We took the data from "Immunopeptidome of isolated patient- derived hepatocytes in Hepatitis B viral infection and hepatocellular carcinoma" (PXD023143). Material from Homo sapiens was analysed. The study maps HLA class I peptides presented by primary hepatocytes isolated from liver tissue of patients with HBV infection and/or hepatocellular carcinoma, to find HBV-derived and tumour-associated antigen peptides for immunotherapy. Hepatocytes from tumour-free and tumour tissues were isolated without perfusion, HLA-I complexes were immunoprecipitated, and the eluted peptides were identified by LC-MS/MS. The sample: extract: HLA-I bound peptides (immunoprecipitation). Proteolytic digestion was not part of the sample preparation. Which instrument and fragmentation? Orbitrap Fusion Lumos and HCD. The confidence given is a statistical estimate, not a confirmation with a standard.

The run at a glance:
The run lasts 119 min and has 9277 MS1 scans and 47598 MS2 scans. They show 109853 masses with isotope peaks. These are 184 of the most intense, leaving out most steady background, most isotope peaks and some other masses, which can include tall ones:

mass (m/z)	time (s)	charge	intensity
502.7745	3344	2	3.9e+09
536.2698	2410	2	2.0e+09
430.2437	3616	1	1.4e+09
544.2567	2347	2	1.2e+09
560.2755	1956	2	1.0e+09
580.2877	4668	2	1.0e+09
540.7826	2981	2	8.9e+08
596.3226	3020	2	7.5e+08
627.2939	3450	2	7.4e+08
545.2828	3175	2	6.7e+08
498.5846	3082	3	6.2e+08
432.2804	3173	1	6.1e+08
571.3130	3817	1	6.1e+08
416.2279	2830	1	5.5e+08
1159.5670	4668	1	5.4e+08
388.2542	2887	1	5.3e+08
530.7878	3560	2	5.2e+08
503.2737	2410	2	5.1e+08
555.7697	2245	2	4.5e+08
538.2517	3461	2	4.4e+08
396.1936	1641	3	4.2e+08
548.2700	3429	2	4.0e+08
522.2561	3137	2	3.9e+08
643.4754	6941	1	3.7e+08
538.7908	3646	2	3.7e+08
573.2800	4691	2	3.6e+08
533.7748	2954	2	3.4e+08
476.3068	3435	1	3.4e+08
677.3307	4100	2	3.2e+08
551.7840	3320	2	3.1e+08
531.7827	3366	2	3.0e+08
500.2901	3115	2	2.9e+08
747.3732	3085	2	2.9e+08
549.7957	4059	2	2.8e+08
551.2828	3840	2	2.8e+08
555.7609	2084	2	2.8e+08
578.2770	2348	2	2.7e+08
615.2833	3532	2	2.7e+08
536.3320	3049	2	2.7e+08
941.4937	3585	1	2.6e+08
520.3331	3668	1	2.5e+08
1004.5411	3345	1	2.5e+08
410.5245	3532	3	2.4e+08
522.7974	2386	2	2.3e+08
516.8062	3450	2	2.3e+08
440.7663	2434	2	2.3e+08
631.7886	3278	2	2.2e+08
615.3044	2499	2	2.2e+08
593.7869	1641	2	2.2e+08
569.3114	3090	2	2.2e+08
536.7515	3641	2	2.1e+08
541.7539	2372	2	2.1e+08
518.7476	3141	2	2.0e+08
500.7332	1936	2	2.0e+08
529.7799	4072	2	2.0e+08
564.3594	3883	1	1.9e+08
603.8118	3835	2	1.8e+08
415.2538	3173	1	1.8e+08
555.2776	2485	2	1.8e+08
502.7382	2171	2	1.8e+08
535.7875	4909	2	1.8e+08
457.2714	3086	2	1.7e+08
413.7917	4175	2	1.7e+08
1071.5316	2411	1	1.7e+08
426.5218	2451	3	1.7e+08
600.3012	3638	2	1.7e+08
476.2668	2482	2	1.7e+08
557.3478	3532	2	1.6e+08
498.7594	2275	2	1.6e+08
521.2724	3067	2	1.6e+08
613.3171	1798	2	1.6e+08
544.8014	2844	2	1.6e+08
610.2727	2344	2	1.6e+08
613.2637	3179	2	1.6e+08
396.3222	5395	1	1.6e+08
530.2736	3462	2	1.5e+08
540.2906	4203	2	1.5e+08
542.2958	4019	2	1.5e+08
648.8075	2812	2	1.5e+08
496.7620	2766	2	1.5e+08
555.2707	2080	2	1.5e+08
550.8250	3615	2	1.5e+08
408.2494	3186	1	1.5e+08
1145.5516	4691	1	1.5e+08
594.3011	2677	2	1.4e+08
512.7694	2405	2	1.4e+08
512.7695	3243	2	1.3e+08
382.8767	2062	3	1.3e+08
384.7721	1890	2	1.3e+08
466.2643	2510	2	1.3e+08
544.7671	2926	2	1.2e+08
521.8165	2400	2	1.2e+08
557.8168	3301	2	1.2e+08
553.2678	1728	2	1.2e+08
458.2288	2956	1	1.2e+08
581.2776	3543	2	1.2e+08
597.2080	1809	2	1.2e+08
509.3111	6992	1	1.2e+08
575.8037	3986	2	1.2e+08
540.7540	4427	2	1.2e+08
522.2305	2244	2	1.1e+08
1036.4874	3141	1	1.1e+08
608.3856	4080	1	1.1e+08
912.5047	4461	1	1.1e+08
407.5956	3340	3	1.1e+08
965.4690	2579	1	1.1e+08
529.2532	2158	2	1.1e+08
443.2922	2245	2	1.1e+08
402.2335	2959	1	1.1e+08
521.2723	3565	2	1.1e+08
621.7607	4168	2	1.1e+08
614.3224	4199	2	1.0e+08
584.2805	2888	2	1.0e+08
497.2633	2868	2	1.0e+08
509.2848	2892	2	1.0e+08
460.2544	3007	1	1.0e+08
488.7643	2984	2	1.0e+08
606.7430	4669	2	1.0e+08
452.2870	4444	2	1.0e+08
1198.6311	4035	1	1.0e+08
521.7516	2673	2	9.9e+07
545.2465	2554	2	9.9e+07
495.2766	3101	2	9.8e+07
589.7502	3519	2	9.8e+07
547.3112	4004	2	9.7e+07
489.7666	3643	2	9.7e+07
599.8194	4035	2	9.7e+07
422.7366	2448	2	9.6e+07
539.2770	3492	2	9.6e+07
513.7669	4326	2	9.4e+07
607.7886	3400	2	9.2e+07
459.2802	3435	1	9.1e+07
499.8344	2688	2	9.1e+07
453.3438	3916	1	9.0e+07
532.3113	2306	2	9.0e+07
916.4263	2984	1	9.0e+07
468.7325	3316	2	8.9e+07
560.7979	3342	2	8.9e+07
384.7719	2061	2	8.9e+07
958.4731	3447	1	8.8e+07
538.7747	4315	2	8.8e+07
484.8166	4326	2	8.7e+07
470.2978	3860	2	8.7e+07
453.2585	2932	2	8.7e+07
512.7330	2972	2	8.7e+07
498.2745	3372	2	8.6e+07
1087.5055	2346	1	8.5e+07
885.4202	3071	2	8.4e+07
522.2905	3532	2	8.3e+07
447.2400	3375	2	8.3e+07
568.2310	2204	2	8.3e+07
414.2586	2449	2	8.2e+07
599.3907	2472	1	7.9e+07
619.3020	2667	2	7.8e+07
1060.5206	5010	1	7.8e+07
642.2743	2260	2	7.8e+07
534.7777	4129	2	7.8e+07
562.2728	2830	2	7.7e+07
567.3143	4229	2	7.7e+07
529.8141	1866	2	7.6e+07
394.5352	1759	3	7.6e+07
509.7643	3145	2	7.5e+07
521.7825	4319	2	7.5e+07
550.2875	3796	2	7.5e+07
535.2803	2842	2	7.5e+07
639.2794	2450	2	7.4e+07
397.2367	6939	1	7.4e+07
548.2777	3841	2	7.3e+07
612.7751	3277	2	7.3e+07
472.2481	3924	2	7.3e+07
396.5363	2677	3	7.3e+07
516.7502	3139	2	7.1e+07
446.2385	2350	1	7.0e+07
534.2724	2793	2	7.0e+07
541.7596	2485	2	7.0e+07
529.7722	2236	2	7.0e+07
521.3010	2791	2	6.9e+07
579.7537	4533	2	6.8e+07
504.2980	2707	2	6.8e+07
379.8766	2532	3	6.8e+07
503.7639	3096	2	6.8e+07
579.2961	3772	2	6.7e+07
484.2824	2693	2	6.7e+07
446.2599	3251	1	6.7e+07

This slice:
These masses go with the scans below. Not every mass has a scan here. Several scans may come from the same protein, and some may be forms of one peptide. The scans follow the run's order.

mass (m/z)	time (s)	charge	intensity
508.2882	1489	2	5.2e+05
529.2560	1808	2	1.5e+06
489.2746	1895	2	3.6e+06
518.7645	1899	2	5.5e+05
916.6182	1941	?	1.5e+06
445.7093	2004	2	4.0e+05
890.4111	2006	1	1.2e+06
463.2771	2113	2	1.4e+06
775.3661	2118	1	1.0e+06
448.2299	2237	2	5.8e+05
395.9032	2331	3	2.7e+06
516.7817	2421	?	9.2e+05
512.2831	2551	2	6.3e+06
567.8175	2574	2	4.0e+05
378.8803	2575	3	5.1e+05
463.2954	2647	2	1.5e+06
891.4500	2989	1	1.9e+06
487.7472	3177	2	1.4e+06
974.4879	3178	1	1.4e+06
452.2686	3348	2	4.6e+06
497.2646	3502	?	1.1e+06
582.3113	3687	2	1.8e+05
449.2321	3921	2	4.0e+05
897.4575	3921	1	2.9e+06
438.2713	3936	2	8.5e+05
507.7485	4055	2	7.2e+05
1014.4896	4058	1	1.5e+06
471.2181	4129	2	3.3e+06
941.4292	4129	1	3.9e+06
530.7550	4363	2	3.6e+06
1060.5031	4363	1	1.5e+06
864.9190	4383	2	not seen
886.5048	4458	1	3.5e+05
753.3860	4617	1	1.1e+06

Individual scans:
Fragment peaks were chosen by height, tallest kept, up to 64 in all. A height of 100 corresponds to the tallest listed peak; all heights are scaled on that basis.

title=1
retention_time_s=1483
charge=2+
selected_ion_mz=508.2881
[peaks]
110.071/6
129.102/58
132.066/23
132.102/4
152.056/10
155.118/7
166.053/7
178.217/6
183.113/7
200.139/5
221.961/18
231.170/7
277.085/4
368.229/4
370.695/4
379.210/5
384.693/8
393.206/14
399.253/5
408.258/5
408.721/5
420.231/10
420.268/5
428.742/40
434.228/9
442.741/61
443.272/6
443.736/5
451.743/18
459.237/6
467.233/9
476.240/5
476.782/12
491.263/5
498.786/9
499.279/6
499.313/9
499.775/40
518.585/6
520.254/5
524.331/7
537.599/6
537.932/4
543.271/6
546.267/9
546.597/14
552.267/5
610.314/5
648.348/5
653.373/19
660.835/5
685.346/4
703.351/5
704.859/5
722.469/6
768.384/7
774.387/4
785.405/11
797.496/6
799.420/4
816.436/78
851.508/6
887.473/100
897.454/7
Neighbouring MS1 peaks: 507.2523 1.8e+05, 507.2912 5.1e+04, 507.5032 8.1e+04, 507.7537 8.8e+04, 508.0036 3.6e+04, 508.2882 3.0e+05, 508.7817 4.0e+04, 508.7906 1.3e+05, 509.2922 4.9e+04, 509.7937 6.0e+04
First choice: KAYERHVL
Chance of being right: 99%
Protein: Fatty acid hydroxylase domain-containing protein 2 (FAXDC2, Q96IV6)
Assignments: 887.473 y7; 816.436 y6; 442.741 b7²⁺; 499.775 precursor-NH3²⁺; 653.373 y5; 393.206 b6²⁺; 785.405 b6; 434.228 b7-NH3²⁺; 384.693 b6-NH3²⁺; 231.170 y2; 524.331 y4; 183.113 b2-NH3; 768.384 b6-NH3; 110.071 imm H; 499.279 precursor-H2O²⁺; 520.254 AYER internal; 200.139 b2; 408.721 y6²⁺; 648.348 b5; 368.229 y3; 132.102 y1

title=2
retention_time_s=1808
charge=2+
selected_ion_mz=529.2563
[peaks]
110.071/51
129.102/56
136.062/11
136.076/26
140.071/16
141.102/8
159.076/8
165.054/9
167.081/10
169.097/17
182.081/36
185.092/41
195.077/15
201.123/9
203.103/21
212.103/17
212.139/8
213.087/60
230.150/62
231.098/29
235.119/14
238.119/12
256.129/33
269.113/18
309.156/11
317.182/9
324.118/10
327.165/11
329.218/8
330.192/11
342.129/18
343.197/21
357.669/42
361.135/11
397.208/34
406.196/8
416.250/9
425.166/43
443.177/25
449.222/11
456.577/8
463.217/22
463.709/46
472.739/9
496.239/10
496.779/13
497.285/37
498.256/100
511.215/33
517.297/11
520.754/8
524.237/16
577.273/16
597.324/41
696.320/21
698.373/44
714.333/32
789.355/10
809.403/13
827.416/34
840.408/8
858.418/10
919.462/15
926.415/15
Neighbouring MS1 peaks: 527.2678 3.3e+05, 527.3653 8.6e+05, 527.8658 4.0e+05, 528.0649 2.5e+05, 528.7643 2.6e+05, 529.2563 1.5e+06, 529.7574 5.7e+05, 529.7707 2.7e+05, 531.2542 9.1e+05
First choice: ETETVTKSY
Chance of being right: 99%
Protein: Caldesmon (CALD1, Q05682)
Assignments: 498.256 y4; 213.087 b2-H2O; 698.373 y6; 597.324 y5; 182.081 y1; 827.416 y7; 397.208 y3; 231.098 b2; 136.076 imm Y; 443.177 b4-H2O; 203.103 a2; 269.113 y2; 342.129 b3-H2O; 809.403 y7-H2O; 858.418 b8-H2O; 416.250 VTKS internal; 317.182 TKS internal; 329.218 VTK internal

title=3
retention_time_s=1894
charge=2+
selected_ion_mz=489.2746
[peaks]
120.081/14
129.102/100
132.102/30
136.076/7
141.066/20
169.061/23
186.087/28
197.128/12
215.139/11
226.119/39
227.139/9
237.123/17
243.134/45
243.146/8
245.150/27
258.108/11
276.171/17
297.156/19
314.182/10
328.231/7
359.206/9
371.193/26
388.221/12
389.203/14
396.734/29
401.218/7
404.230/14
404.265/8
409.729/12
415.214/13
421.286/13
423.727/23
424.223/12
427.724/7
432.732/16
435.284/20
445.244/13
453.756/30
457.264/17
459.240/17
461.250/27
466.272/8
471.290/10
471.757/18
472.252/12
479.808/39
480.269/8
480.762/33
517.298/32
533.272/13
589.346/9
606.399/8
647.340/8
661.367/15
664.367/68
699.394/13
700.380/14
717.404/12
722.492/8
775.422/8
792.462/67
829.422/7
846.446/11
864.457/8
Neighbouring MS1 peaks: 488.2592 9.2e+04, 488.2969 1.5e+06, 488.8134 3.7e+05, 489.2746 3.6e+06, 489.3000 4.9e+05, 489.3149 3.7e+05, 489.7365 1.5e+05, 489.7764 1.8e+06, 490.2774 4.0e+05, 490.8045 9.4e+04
First choice: ANKFKQEL
Chance of being right: 99%
Protein: E3 ubiquitin-protein ligase DTX3L (DTX3L, Q8TDB6)
Assignments: 664.367 y5; 792.462 y6; 243.134 y2-H2O; 480.762 precursor-NH3²⁺; 517.298 y4; 453.756 y7²⁺; 132.102 y1; 396.734 y6²⁺; 186.087 b2; 461.250 b4; 371.193 y3-H2O; 169.061 b2-NH3; 423.727 b7²⁺; 297.156 b3-NH3; 276.171 KF internal; 389.203 y3; 120.081 imm F; 700.380 b6-NH3; 404.230 FKQ internal; 533.272 FKQE internal; 415.214 b7-NH3²⁺; 699.394 b6-H2O; 445.244 y7-NH3²⁺; 717.404 b6; 388.221 y6-NH3²⁺; 258.108 QE internal; 846.446 b7; 314.182 b3; 359.206 b6²⁺; 589.346 b5; 243.146 NK internal; 480.269 precursor-H2O²⁺; 404.265 KFK internal; 647.340 y5-NH3; 829.422 b7-NH3

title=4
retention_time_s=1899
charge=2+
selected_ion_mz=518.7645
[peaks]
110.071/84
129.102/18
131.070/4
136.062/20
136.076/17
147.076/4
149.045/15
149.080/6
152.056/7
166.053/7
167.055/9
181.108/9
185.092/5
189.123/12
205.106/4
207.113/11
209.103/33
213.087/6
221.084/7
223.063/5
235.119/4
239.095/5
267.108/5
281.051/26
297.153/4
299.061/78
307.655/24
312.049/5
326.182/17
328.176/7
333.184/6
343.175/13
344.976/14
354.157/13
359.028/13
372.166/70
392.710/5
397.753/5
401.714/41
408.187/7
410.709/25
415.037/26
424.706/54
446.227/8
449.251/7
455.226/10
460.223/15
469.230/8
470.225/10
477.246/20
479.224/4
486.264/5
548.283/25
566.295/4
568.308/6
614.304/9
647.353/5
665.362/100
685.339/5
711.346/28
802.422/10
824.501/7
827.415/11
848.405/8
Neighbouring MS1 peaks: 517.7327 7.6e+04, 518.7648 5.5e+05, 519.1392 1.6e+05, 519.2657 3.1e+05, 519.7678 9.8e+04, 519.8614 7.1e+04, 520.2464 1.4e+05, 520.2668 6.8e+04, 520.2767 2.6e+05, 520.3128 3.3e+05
First choice: YAHPIEHAV
Chance of being right: 99%
Protein: Fatty acid hydroxylase domain-containing protein 2 (FAXDC2, Q96IV6)
Assignments: 665.362 y6; 110.071 imm H; 372.166 b3; 424.706 b7²⁺; 401.714 y7²⁺; 209.103 AH internal; 711.346 b6; 548.283 PIEHA internal; 477.246 HPIE internal; 326.182 y3; 136.076 imm Y; 460.223 b8²⁺; 354.157 b3-H2O; 189.123 y2; 207.113 a2; 455.226 y4; 802.422 y7; 181.108 AH-CO internal; 848.405 b7; 333.184 y6²⁺; 568.308 y5; 647.353 y6-H2O; 267.108 EH internal; 392.710 y7-H2O²⁺; 235.119 HP internal

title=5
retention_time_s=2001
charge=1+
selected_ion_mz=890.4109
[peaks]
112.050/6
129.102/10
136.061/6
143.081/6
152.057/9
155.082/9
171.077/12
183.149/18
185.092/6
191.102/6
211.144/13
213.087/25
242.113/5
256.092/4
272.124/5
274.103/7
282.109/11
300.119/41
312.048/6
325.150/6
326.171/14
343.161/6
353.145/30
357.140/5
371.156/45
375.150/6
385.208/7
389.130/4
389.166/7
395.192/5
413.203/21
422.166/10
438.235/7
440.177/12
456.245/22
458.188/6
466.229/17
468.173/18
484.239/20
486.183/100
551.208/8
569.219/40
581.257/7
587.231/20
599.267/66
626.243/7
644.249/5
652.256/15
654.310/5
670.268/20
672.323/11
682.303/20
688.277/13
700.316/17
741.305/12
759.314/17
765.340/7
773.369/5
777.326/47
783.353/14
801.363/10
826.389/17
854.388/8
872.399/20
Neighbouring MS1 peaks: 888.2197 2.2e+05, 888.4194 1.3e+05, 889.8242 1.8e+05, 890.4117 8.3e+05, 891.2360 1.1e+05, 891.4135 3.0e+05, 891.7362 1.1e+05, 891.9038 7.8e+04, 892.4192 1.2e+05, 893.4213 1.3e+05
First choice: IPDSADTTA
Chance of being right: 99%
Protein: Deoxyribonuclease-1 (DNASE1, P24855)
Assignments: 486.183 PDSAD internal; 599.267 b6; 777.326 y8; 371.156 PDSA internal; 300.119 PDS internal; 456.245 a5; 413.203 b4; 682.303 b7-H2O; 872.399 precursor-H2O; 484.239 b5; 587.231 PDSADT internal; 183.149 a2; 700.316 b7; 466.229 b5-H2O; 759.314 y8-H2O; 326.171 b3; 783.353 b8-H2O; 211.144 b2; 672.323 a7; 282.109 PDS-H2O internal; 801.363 b8; 581.257 b6-H2O; 389.166 y4-H2O; 274.103 DSA internal; 385.208 a4; 191.102 y2; 375.150 SADT internal; 395.192 b4-H2O; 773.369 a8; 256.092 DSA-H2O internal; 389.130 DSAD internal

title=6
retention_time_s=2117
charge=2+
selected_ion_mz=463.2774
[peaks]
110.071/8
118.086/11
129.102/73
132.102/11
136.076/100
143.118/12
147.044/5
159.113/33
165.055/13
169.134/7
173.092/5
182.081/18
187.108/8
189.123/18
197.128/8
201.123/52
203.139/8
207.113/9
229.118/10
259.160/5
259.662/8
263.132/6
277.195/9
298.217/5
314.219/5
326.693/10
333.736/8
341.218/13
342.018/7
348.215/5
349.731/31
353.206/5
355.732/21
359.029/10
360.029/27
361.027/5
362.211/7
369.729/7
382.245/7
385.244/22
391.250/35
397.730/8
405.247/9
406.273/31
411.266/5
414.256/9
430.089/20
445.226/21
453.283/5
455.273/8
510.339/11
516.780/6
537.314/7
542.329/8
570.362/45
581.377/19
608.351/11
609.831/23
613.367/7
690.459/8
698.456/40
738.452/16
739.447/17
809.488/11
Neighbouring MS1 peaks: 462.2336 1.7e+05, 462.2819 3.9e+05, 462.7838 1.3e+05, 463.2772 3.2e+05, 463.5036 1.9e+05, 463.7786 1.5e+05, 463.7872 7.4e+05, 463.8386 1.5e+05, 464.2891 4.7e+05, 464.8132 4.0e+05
First choice: SVKIHSAAL
Chance of being right: 90%
Protein: Volume-regulated anion channel subunit LRRC8C (LRRC8C, Q8TDW0)
Assignments: 159.113 a2; 739.447 y7; 132.102 y1; 326.693 b6²⁺; 187.108 b2; 110.071 imm H; 397.730 b8²⁺; 203.139 y2; 362.211 b7²⁺; 353.206 b7-H2O²⁺

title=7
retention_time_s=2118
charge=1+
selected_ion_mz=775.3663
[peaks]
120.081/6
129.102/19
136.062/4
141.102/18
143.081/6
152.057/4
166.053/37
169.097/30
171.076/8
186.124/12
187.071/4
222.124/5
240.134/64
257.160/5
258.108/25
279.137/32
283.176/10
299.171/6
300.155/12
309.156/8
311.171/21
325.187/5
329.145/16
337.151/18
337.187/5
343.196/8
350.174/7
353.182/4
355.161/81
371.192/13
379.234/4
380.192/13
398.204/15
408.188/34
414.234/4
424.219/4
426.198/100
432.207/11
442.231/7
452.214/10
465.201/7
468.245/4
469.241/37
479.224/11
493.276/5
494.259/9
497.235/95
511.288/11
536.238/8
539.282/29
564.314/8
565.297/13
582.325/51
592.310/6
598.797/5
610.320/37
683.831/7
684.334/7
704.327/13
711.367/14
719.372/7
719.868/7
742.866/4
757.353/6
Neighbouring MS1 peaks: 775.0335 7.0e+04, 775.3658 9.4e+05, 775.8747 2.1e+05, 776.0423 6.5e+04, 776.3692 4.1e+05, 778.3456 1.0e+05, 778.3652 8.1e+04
First choice: APAADAIM(ox)
Chance of being right: 99%
Protein: Induced myeloid leukemia cell differentiation protein Mcl-1 (MCL1, Q07820)
Assignments: 426.198 b5; 497.235 b6; 355.161 PAAD internal; 240.134 b3; 582.325 a7; 469.241 a6; 610.320 b7; 166.053 y1; 408.188 b5-H2O; 279.137 y2; 169.097 b2; 539.282 PAADAI internal; 258.108 AAD internal; 311.171 b4; 141.102 a2; 329.145 AADA internal; 398.204 a5; 711.367 precursor-CH4SO; 371.192 ADAI internal; 704.327 y7; 300.155 DAI internal; 479.224 b6-H2O; 283.176 a4; 536.238 y5; 465.201 y4; 350.174 y3; 592.310 b7-H2O; 757.353 precursor-H2O; 143.081 AA internal; 187.071 AD internal

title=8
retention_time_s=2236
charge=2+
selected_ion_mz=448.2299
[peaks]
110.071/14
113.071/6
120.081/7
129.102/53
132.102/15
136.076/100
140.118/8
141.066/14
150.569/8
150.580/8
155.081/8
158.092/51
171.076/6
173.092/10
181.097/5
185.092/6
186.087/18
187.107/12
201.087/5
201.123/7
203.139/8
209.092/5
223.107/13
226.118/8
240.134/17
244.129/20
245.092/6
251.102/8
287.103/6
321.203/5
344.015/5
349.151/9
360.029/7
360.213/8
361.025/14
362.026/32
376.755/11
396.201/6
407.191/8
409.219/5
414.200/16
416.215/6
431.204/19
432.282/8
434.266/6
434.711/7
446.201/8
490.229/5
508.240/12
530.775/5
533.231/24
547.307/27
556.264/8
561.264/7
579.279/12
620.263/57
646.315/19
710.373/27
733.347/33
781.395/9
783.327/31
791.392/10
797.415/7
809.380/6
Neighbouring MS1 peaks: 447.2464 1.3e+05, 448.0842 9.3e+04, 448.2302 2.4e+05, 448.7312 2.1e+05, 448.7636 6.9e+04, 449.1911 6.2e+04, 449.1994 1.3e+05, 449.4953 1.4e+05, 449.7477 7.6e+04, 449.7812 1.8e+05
First choice: NAYDKTAL
Chance of being right: 95%
Protein: Adapter molecule crk (CRK, P46108)
Assignments: 136.076 imm Y; 158.092 a2; 547.307 y5; 710.373 y6; 186.087 b2; 132.102 y1; 508.240 YDKT internal; 349.151 b3; 432.282 y4; 407.191 YDK internal; 203.139 y2; 416.215 DKTA internal

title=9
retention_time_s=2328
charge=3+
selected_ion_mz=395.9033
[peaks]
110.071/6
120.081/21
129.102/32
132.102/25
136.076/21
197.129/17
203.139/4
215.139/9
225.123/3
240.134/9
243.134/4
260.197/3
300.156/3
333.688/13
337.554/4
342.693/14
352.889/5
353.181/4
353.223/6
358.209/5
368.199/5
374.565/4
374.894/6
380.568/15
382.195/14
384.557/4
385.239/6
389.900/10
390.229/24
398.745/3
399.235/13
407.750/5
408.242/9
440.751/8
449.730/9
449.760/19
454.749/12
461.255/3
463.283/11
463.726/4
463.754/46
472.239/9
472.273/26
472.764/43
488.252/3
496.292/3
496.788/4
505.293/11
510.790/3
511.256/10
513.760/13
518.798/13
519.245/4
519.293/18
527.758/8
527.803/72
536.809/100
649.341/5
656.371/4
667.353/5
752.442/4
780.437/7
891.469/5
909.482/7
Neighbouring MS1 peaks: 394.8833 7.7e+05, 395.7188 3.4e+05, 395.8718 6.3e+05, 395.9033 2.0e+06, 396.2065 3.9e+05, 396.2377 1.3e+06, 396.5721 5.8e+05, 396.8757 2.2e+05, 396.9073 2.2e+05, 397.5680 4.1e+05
First choice: ELRERIEKL
Chance of being right: 98%
Protein: E3 ubiquitin-protein ligase BRE1B (RNF40, O75150)
Assignments: 527.803 b8²⁺; 463.754 b7²⁺; 132.102 y1; 390.229 precursor-NH3³⁺; 519.293 b8-NH3²⁺; 342.693 b5²⁺; 333.688 b5-H2O²⁺; 518.798 b8-H2O²⁺; 399.235 b3; 454.749 b7-H2O²⁺; 463.283 y7-H2O²⁺; 389.900 precursor-H2O³⁺; 511.256 b4-NH3; 215.139 a2; 909.482 b7-NH3; 780.437 b6-NH3; 353.223 y8³⁺ iso1; 667.353 b5-NH3; 352.889 y8³⁺; 243.134 b2; 260.197 y2; 225.123 b2-H2O

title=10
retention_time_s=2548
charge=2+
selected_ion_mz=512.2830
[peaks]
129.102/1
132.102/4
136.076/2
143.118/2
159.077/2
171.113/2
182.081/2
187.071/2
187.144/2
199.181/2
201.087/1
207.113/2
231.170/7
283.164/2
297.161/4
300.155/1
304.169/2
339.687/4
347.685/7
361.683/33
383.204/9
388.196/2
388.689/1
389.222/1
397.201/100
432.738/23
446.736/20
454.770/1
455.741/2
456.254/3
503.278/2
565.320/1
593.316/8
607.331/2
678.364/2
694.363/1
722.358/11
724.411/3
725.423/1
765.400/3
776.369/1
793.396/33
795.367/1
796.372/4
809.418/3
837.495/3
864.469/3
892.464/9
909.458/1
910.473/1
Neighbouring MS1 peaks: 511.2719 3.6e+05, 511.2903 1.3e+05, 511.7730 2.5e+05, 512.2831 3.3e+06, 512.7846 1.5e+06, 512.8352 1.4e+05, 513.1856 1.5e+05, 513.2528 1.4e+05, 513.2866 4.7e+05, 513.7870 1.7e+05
First choice: DALRHEAVL
Chance of being right: 99%
Protein: Multimerin-2 (MMRN2, Q9H8L6)
Assignments: 397.201 b7²⁺; 793.396 b7; 361.683 b6²⁺; 446.736 b8²⁺; 722.358 b6; 892.464 b8; 593.316 b5; 231.170 y2; 132.102 y1; 297.161 b5²⁺; 456.254 b4; 864.469 a8; 765.400 a7; 724.411 y6; 837.495 y7; 388.196 b7-H2O²⁺; 171.113 AV internal; 159.077 a2; 143.118 AV-CO internal; 503.278 precursor-H2O²⁺; 187.071 b2; 454.770 y8²⁺; 300.155 b3; 201.087 EA internal; 388.689 b7-NH3²⁺; 776.369 b7-NH3; 565.320 a5; 694.363 a6

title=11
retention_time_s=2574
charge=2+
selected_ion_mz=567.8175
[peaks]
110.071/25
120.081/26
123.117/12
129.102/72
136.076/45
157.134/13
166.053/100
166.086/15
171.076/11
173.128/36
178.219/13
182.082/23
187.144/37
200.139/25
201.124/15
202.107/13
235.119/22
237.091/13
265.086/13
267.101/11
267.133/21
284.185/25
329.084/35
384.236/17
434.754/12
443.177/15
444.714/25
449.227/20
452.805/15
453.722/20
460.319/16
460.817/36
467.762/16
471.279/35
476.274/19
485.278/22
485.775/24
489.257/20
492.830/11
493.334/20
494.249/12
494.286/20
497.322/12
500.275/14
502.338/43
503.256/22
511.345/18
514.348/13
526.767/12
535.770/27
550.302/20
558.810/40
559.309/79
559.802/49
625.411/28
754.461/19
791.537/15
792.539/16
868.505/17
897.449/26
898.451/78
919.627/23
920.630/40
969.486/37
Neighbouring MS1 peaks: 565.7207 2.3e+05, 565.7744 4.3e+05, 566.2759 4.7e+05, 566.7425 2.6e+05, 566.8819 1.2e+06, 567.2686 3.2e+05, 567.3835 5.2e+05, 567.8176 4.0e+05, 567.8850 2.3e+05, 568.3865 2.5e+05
First choice: NIRLKENTF
Chance of being right: 99%
Protein: Elongator complex protein 2 (ELP2, Q6IA86)
Assignments: 559.309 precursor-NH3²⁺; 558.810 precursor-H2O²⁺; 625.411 b5; 120.081 imm F; 200.139 a2; 485.775 b8²⁺ iso1; 485.278 b8²⁺; 267.133 y2; 476.274 b8-H2O²⁺; 754.461 b6; 384.236 b3; 868.505 b7; 166.086 y1; 434.754 b7²⁺; 497.322 b4

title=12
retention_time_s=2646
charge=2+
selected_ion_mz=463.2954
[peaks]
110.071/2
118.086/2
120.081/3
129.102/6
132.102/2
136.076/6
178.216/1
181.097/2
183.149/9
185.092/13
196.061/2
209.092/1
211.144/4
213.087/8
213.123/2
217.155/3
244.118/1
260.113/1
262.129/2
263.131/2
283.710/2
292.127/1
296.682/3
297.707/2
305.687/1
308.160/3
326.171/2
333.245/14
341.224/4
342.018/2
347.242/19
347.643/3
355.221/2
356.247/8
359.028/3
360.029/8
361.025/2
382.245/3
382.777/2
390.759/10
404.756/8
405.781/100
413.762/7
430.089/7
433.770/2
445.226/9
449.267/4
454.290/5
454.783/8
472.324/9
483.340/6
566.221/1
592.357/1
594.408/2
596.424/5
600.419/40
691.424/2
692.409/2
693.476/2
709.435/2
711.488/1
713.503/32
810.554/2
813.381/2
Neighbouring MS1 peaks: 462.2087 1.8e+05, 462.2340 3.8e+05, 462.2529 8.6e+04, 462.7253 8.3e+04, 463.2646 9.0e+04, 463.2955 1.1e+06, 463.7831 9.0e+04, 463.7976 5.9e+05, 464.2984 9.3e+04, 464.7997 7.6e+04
First choice: DPLKRVVV
Chance of being right: 99%
Protein: Elongator complex protein 2 (ELP2, Q6IA86)
Assignments: 405.781 y7²⁺; 600.419 y5; 713.503 y6; 185.092 a2; 472.324 y4; 183.149 PL-CO internal; 404.756 b7²⁺; 454.783 precursor-NH3²⁺; 213.087 b2; 483.340 KRVV internal; 454.290 precursor-H2O²⁺; 211.144 PL internal; 217.155 y2; 308.160 b3-H2O; 296.682 b5-H2O²⁺; 693.476 PLKRVV internal; 709.435 b6; 118.086 y1; 326.171 b3; 355.221 b6²⁺; 810.554 y7; 691.424 b6-H2O; 594.408 PLKRV internal; 692.409 b6-NH3; 305.687 b5²⁺; 592.357 b5-H2O

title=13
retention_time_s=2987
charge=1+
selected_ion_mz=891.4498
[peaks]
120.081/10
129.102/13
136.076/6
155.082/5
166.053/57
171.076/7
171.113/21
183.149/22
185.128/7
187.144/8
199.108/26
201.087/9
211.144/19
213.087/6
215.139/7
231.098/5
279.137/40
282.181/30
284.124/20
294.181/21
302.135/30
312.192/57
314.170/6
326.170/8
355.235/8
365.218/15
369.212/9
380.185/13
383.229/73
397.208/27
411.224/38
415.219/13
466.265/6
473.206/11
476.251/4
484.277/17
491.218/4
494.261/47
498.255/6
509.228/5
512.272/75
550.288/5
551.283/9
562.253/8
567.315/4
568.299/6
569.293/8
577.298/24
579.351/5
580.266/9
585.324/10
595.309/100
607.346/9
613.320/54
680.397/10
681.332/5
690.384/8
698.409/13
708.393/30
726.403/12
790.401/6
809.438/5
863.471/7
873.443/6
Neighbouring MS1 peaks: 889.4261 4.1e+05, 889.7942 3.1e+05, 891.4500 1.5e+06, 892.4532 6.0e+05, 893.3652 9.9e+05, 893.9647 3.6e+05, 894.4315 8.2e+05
First choice: TPIAETIM(ox)
Chance of being right: 99%
Protein: Lamina-associated polypeptide 2, isoforms beta/gamma (TMPO, P42167)
Assignments: 595.309 b6-H2O; 512.272 b5; 383.229 b4; 312.192 b3; 166.053 y1; 613.320 b6; 494.261 b5-H2O; 279.137 y2; 411.224 PIAE internal; 302.135 AET internal; 282.181 PIA internal; 708.393 b7-H2O; 199.108 b2; 183.149 PI-CO internal; 171.113 a2; 284.124 AET-H2O internal; 211.144 PI internal; 484.277 a5; 365.218 b4-H2O; 415.219 IAET internal; 380.185 y3; 698.409 a7; 726.403 b7; 585.324 a6; 201.087 AE internal; 580.266 y5; 355.235 a4; 562.253 y5-H2O; 215.139 y2-CH4SO; 185.128 IA internal; 790.401 y7; 873.443 precursor-H2O; 213.087 ET-H2O internal; 314.170 IAE internal; 509.228 y4; 231.098 ET internal; 491.218 y4-H2O

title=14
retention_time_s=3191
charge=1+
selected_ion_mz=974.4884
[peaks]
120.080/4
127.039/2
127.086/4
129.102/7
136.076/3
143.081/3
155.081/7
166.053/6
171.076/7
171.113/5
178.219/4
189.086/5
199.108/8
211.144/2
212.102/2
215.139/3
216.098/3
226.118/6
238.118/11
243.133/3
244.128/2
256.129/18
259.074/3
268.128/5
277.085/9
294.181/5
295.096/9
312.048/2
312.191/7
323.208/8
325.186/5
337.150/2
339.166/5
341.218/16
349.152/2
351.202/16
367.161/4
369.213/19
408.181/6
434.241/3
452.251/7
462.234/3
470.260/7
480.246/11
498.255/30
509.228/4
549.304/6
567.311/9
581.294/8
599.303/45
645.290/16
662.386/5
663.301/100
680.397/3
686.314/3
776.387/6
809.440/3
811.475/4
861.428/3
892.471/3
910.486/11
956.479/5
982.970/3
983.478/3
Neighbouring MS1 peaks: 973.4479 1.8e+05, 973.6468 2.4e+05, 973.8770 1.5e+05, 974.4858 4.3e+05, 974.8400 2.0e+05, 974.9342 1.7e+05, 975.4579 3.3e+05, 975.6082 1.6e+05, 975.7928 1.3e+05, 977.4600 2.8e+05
First choice: TPIPGTIEM(ox)
Chance of being right: 99%
Protein: Desmoglein-2 (DSG2, Q14126)
Assignments: 663.301 y6; 599.303 y6-CH4SO; 498.255 PGTIE internal; 369.213 IPGT internal; 256.129 PGT internal; 645.290 y6-H2O; 910.486 precursor-CH4SO; 238.118 PGT-H2O internal; 567.311 b6; 295.096 y2; 277.085 y2-H2O; 199.108 b2; 312.191 b3; 408.181 y3; 549.304 b6-H2O; 166.053 y1; 776.387 y7; 662.386 b7-H2O; 171.113 a2; 956.479 precursor-H2O; 509.228 y4; 680.397 b7; 809.440 b8

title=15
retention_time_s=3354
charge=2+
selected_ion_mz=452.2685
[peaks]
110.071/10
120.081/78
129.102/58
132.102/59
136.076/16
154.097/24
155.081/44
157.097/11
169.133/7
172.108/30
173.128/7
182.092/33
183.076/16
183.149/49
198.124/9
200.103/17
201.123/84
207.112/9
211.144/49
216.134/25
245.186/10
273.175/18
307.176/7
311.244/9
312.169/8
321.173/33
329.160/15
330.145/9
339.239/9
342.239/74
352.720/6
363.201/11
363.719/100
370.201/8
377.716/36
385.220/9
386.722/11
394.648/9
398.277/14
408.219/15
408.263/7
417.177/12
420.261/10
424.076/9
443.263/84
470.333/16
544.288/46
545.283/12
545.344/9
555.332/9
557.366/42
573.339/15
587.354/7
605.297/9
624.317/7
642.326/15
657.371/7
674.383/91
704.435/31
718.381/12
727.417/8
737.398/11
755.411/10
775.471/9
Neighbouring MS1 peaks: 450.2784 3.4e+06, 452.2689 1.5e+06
First choice: QAFSKPIL
Chance of being right: 99%
Protein: Armadillo repeat-containing protein 6 (ARMC6, Q6NXE6)
Assignments: 443.263 precursor-H2O²⁺; 120.081 imm F; 342.239 y3; 132.102 y1; 183.149 PI-CO internal; 211.144 PI internal; 544.288 b5-H2O; 557.366 y5; 377.716 b7-H2O²⁺; 182.092 b2-H2O; 321.173 b6-H2O²⁺; 704.435 y6; 172.108 a2; 216.134 SK internal; 200.103 b2; 470.333 y4; 183.076 b2-NH3; 642.326 b6-NH3; 329.160 b3-H2O; 417.177 b4-NH3; 363.201 FSK internal; 386.722 b7²⁺; 245.186 y2; 755.411 b7-NH3; 775.471 y7; 339.239 KPI internal; 330.145 b3-NH3; 198.124 SK-H2O internal; 352.720 y6²⁺

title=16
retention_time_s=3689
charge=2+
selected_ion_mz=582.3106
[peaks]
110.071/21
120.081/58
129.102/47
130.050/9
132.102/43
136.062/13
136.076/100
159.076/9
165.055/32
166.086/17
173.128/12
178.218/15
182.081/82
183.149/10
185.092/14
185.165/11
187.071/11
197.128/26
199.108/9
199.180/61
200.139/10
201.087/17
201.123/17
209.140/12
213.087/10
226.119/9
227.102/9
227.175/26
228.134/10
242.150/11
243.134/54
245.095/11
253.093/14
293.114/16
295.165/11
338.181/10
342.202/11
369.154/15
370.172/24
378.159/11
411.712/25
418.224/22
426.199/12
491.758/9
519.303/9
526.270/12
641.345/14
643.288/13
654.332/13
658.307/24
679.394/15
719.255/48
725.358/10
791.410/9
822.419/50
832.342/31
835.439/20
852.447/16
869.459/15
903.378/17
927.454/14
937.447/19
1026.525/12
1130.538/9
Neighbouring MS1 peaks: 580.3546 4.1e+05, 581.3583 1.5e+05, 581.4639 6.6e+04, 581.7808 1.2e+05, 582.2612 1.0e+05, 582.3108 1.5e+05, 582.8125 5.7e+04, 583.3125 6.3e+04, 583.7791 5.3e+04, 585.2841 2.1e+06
First choice: LLDPAQKCLY
Chance of being right: 99%
Protein: Zinc finger protein 268 (ZNF268, Q14587)
Assignments: 136.076 imm Y; 182.081 y1; 199.180 a2; 822.419 y7; 227.175 b2; 411.712 y7²⁺; 937.447 y8; 869.459 b8; 641.345 PAQKCL internal; 654.332 y5; 526.270 y4; 295.165 y2; 342.202 b3; 725.358 y6

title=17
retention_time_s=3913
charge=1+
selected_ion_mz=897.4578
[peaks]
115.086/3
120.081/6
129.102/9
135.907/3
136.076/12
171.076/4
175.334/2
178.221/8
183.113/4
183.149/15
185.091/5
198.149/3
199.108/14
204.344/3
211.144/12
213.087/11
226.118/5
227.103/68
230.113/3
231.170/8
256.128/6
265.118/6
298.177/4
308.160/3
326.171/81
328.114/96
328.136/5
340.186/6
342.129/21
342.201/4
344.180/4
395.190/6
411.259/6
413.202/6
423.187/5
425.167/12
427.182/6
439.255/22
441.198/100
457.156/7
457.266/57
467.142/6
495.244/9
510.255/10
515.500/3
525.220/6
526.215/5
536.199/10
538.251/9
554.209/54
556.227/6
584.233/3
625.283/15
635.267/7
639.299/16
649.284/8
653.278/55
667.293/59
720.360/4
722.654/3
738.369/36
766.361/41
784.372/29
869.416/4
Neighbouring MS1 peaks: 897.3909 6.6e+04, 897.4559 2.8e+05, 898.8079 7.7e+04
First choice: LPDDPEVL
Chance of being right: 99%
Protein: E3 ubiquitin-protein ligase RNF152 (RNF152, Q8N8N0)
Assignments: 441.198 b4; 328.114 PDD internal; 326.171 b3; 227.103 PE internal; 667.293 b6; 457.266 y4; 653.278 PDDPEV internal; 554.209 PDDPE internal; 766.361 b7; 738.369 a7; 784.372 y7; 439.255 y4-H2O; 342.129 DPE internal; 639.299 a6; 183.149 a2; 199.108 PE-CO internal; 211.144 b2; 425.167 PDDP internal; 213.087 PD internal; 510.255 a5; 538.251 b5; 649.284 b6-H2O; 231.170 y2; 457.156 DDPE internal; 413.202 a4; 185.091 PD-CO internal; 423.187 b4-H2O; 342.201 y3-H2O; 298.177 a3

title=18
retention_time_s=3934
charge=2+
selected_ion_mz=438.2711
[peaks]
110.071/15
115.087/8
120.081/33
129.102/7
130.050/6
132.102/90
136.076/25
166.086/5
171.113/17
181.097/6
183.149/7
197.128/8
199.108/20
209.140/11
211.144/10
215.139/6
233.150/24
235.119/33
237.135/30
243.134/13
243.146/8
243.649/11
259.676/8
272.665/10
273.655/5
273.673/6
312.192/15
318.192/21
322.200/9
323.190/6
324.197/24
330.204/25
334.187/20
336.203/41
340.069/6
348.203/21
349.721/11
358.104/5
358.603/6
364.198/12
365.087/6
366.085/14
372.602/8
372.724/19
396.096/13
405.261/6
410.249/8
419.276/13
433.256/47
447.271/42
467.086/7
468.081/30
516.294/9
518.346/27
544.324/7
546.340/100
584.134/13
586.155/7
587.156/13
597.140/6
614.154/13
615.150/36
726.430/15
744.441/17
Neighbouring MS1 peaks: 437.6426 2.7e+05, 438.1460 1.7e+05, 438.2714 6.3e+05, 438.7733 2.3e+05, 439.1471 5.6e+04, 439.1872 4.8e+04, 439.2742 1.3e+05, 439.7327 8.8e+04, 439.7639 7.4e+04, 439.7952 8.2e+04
First choice: LPHVVPTL
Chance of being right: 65%
Competing matches: IYRLPTL [30%]
Protein: Dynein axonemal assembly factor 5 (DNAAF5, Q86Y56), if the peptide is right
Assignments for the first candidate: 546.340 b5; 132.102 y1; 433.256 PHVV internal; 447.271 b4; 336.203 HVV internal; 518.346 a5; 330.204 y3; 233.150 y2; 324.197 y6-H2O²⁺; 348.203 b3; 334.187 PHV internal; 372.724 b7²⁺; 744.441 b7; 312.192 y3-H2O; 726.430 b7-H2O; 110.071 imm H; 419.276 a4; 211.144 b2; 322.200 b6²⁺; 183.149 a2; 273.673 b5²⁺; 215.139 y2-H2O

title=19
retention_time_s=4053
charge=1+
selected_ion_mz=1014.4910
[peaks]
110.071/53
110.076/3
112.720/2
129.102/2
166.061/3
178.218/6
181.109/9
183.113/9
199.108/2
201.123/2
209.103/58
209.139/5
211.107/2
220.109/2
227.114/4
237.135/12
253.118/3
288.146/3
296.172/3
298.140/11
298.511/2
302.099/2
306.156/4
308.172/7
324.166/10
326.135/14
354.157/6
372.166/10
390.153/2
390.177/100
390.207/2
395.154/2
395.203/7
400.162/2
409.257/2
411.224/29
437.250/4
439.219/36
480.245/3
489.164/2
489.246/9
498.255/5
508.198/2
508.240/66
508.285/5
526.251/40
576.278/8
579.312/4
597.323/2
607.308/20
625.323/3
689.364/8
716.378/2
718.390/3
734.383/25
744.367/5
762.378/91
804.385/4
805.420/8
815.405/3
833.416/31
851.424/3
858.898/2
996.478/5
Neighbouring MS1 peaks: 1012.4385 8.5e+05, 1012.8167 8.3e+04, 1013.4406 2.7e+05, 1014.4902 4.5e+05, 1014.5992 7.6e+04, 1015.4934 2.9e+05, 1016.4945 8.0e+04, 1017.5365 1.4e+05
First choice: (pyro)-QVDLSVHAY
Chance of being right: 99%
Protein: E3 ubiquitin-protein ligase DTX3L (DTX3L, Q8TDB6)
Assignments: 390.177 y3; 762.378 b7; 508.240 b5-H2O; 209.103 HA internal; 110.071 imm H; 526.251 b5; 439.219 b4; 833.416 b8; 411.224 a4; 734.383 a7; 607.308 b6-H2O; 326.135 b3; 237.135 VH internal; 298.140 a3; 324.166 SVH internal; 372.166 y3-H2O; 183.113 a2; 489.246 y4; 181.109 HA-CO internal; 576.278 y5; 689.364 y6; 805.420 a8; 308.172 VHA internal; 395.203 SVHA internal; 209.139 VH-CO internal; 498.255 a5; 744.367 b7-H2O; 996.478 precursor-H2O; 437.250 LSVH internal; 306.156 SVH-H2O internal; 804.385 y7; 253.118 y2; 815.405 b8-H2O; 625.323 b6; 211.107 b2; 597.323 a6; 201.123 LS internal

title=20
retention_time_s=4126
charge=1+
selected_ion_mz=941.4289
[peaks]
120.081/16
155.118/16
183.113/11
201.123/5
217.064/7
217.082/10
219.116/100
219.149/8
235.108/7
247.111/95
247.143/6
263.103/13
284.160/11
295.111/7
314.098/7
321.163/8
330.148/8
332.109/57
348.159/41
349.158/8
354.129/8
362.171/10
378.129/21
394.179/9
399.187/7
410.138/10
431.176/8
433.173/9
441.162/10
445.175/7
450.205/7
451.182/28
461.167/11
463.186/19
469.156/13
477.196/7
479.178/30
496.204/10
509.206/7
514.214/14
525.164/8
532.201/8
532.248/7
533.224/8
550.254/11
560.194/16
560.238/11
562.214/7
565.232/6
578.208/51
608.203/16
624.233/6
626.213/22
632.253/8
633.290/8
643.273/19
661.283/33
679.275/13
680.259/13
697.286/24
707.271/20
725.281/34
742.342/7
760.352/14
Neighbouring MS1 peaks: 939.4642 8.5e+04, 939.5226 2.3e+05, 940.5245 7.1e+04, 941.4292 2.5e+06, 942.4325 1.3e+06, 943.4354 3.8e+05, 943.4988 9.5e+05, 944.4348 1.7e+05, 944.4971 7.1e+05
First choice: M(ox)VTDDFVV
Chance of being right: 99%
Protein: Proteasome subunit beta type-3 (PSMB3, P49720)
Assignments: 219.116 a2; 247.111 b2; 332.109 TDD internal; 578.208 b5; 348.159 b3; 725.281 b6; 661.283 b6-CH4SO; 479.178 TDDF internal; 697.286 a6; 378.129 DDF internal; 707.271 b6-H2O; 463.186 b4; 120.081 imm F; 760.352 b7-CH4SO; 514.214 b5-CH4SO; 183.113 b2-CH4SO; 284.160 b3-CH4SO; 362.171 DFV internal; 431.176 VTDD internal; 445.175 b4-H2O; 399.187 b4-CH4SO; 477.196 DDFV internal; 314.098 TDD-H2O internal

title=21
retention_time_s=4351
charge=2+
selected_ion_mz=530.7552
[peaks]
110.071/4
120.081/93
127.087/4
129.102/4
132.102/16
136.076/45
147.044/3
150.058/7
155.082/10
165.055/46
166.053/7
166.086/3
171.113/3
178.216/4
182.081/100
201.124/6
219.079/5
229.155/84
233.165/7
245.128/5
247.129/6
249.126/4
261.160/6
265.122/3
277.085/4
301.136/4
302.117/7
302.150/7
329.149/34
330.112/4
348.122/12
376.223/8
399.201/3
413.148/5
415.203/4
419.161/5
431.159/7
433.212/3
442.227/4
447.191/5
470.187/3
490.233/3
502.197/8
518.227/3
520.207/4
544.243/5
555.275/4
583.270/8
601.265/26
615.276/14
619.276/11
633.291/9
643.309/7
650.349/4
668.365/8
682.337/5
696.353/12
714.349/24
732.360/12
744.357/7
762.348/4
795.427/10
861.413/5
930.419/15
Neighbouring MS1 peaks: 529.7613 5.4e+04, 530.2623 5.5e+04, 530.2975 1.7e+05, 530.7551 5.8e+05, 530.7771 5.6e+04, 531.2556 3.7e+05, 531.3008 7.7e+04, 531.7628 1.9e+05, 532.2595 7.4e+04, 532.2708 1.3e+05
First choice: VAEM(ox)ATLFY
Chance of being right: 99%
Protein: Peroxisomal N(1)-acetyl-spermine/spermidine oxidase (PAOX, Q6QHF9)
Assignments: 182.081 y1; 120.081 imm F; 136.076 imm Y; 329.149 y2; 601.265 b6-H2O; 714.349 b7-H2O; 732.360 b7; 348.122 AEM(ox) internal; 619.276 b6; 668.365 b7-CH4SO; 233.165 LF-CO internal; 261.160 LF internal; 447.191 b4; 419.161 AEM(ox)A internal; 219.079 M(ox)A internal; 861.413 b8-H2O; 277.085 EM(ox) internal; 330.112 AEM(ox)-H2O internal; 555.275 b6-CH4SO; 171.113 b2; 518.227 b5; 490.233 a5; 433.212 M(ox)ATL internal

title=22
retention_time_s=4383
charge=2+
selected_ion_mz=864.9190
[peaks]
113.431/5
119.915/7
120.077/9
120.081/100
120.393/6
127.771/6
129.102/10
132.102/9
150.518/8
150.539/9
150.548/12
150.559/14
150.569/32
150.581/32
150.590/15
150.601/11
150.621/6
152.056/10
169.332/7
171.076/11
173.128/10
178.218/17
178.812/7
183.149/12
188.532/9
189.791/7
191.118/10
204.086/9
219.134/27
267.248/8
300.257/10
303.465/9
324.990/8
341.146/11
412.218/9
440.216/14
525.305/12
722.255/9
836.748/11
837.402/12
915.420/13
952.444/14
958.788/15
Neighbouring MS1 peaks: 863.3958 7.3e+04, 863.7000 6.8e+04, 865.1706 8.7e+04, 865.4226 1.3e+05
First choice: unknown

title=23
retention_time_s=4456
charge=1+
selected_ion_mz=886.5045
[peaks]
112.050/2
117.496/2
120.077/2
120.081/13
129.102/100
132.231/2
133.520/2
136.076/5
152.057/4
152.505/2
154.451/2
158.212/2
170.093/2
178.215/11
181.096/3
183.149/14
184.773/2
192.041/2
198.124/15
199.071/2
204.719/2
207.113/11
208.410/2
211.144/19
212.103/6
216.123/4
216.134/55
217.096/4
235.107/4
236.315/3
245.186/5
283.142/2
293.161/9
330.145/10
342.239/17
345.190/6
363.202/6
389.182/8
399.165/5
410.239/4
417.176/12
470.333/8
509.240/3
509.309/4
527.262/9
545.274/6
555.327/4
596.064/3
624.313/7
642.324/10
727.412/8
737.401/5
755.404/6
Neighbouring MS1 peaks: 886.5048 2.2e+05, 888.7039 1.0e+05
Against scan 15, the neutral mass is about 17.03 Da lighter. Shared peaks include that scan's y2, y3 and y4.
First choice: (pyro)-QAFSKPIL
Chance of being right: 65%
Competing matches: TWEKPIL [35%]
Protein: Armadillo repeat-containing protein 6 (ARMC6, Q6NXE6), if the peptide is right
Assignments for the first candidate: 342.239 y3; 120.081 imm F; 417.176 b4; 330.145 b3; 642.324 b6; 527.262 b5-H2O; 727.412 a7; 470.333 y4; 389.182 a4; 624.313 b6-H2O; 545.274 b5; 755.404 b7; 345.190 FSK-H2O internal; 363.202 FSK internal; 399.165 b4-H2O; 737.401 b7-H2O; 245.186 y2

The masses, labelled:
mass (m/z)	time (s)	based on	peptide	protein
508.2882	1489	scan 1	KAYERHVL	FAXDC2
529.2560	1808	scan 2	ETETVTKSY	CALD1
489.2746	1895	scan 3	ANKFKQEL	DTX3L
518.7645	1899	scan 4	YAHPIEHAV	FAXDC2
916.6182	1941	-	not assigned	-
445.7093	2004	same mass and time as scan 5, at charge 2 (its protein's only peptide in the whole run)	IPDSADTTA	DNASE1 (rests on one peptide)
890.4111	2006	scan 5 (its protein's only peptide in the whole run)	IPDSADTTA	DNASE1 (rests on one peptide)
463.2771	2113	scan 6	SVKIHSAAL	LRRC8C
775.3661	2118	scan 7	APAADAIM(ox)	MCL1
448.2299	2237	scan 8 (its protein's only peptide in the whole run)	NAYDKTAL	CRK (rests on one peptide)
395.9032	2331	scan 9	ELRERIEKL	RNF40
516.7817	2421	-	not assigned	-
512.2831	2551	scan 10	DALRHEAVL	MMRN2
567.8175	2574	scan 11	NIRLKENTF	ELP2
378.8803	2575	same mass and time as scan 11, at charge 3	NIRLKENTF	ELP2
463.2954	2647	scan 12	DPLKRVVV	ELP2
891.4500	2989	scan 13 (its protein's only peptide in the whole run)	TPIAETIM(ox)	TMPO (rests on one peptide)
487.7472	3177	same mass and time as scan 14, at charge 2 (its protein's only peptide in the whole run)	TPIPGTIEM(ox)	DSG2 (rests on one peptide)
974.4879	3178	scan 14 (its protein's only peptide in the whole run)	TPIPGTIEM(ox)	DSG2 (rests on one peptide)
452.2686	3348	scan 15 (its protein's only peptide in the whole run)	QAFSKPIL	ARMC6 (rests on one peptide)
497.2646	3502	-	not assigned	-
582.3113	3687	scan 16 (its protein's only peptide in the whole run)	LLDPAQKCLY	ZNF268 (rests on one peptide)
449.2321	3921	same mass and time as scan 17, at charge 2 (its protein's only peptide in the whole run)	LPDDPEVL	RNF152 (rests on one peptide)
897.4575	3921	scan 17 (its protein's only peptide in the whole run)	LPDDPEVL	RNF152 (rests on one peptide)
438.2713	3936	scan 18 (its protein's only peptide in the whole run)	LPHVVPTL (uncertain)	DNAAF5, if the peptide is right (rests on one peptide)
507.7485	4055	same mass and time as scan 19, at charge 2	(pyro)-QVDLSVHAY	DTX3L
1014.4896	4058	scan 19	(pyro)-QVDLSVHAY	DTX3L
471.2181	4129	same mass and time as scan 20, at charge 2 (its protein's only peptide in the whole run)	M(ox)VTDDFVV	PSMB3 (rests on one peptide)
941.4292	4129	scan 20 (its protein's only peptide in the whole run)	M(ox)VTDDFVV	PSMB3 (rests on one peptide)
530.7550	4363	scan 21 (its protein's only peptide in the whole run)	VAEM(ox)ATLFY	PAOX (rests on one peptide)
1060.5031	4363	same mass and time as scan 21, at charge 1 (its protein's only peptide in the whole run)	VAEM(ox)ATLFY	PAOX (rests on one peptide)
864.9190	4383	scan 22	not assigned	-
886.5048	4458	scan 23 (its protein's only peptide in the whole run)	(pyro)-QAFSKPIL (uncertain)	ARMC6, if the peptide is right (rests on one peptide)
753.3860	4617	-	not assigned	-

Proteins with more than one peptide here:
- Scans 1 and 4: 2 peptides of Fatty acid hydroxylase domain-containing protein 2 (FAXDC2, Q96IV6). These scans cover residues 219-227 and 307-314 of its 333 residues.
- Scans 3 and 19: 2 peptides of E3 ubiquitin-protein ligase DTX3L (DTX3L, Q8TDB6). These scans cover residues 318-325 and 426-434 of its 740 residues.
- Scans 11 and 12: 2 peptides of Elongator complex protein 2 (ELP2, Q6IA86). These scans cover residues 44-51 and 252-260 of its 826 residues.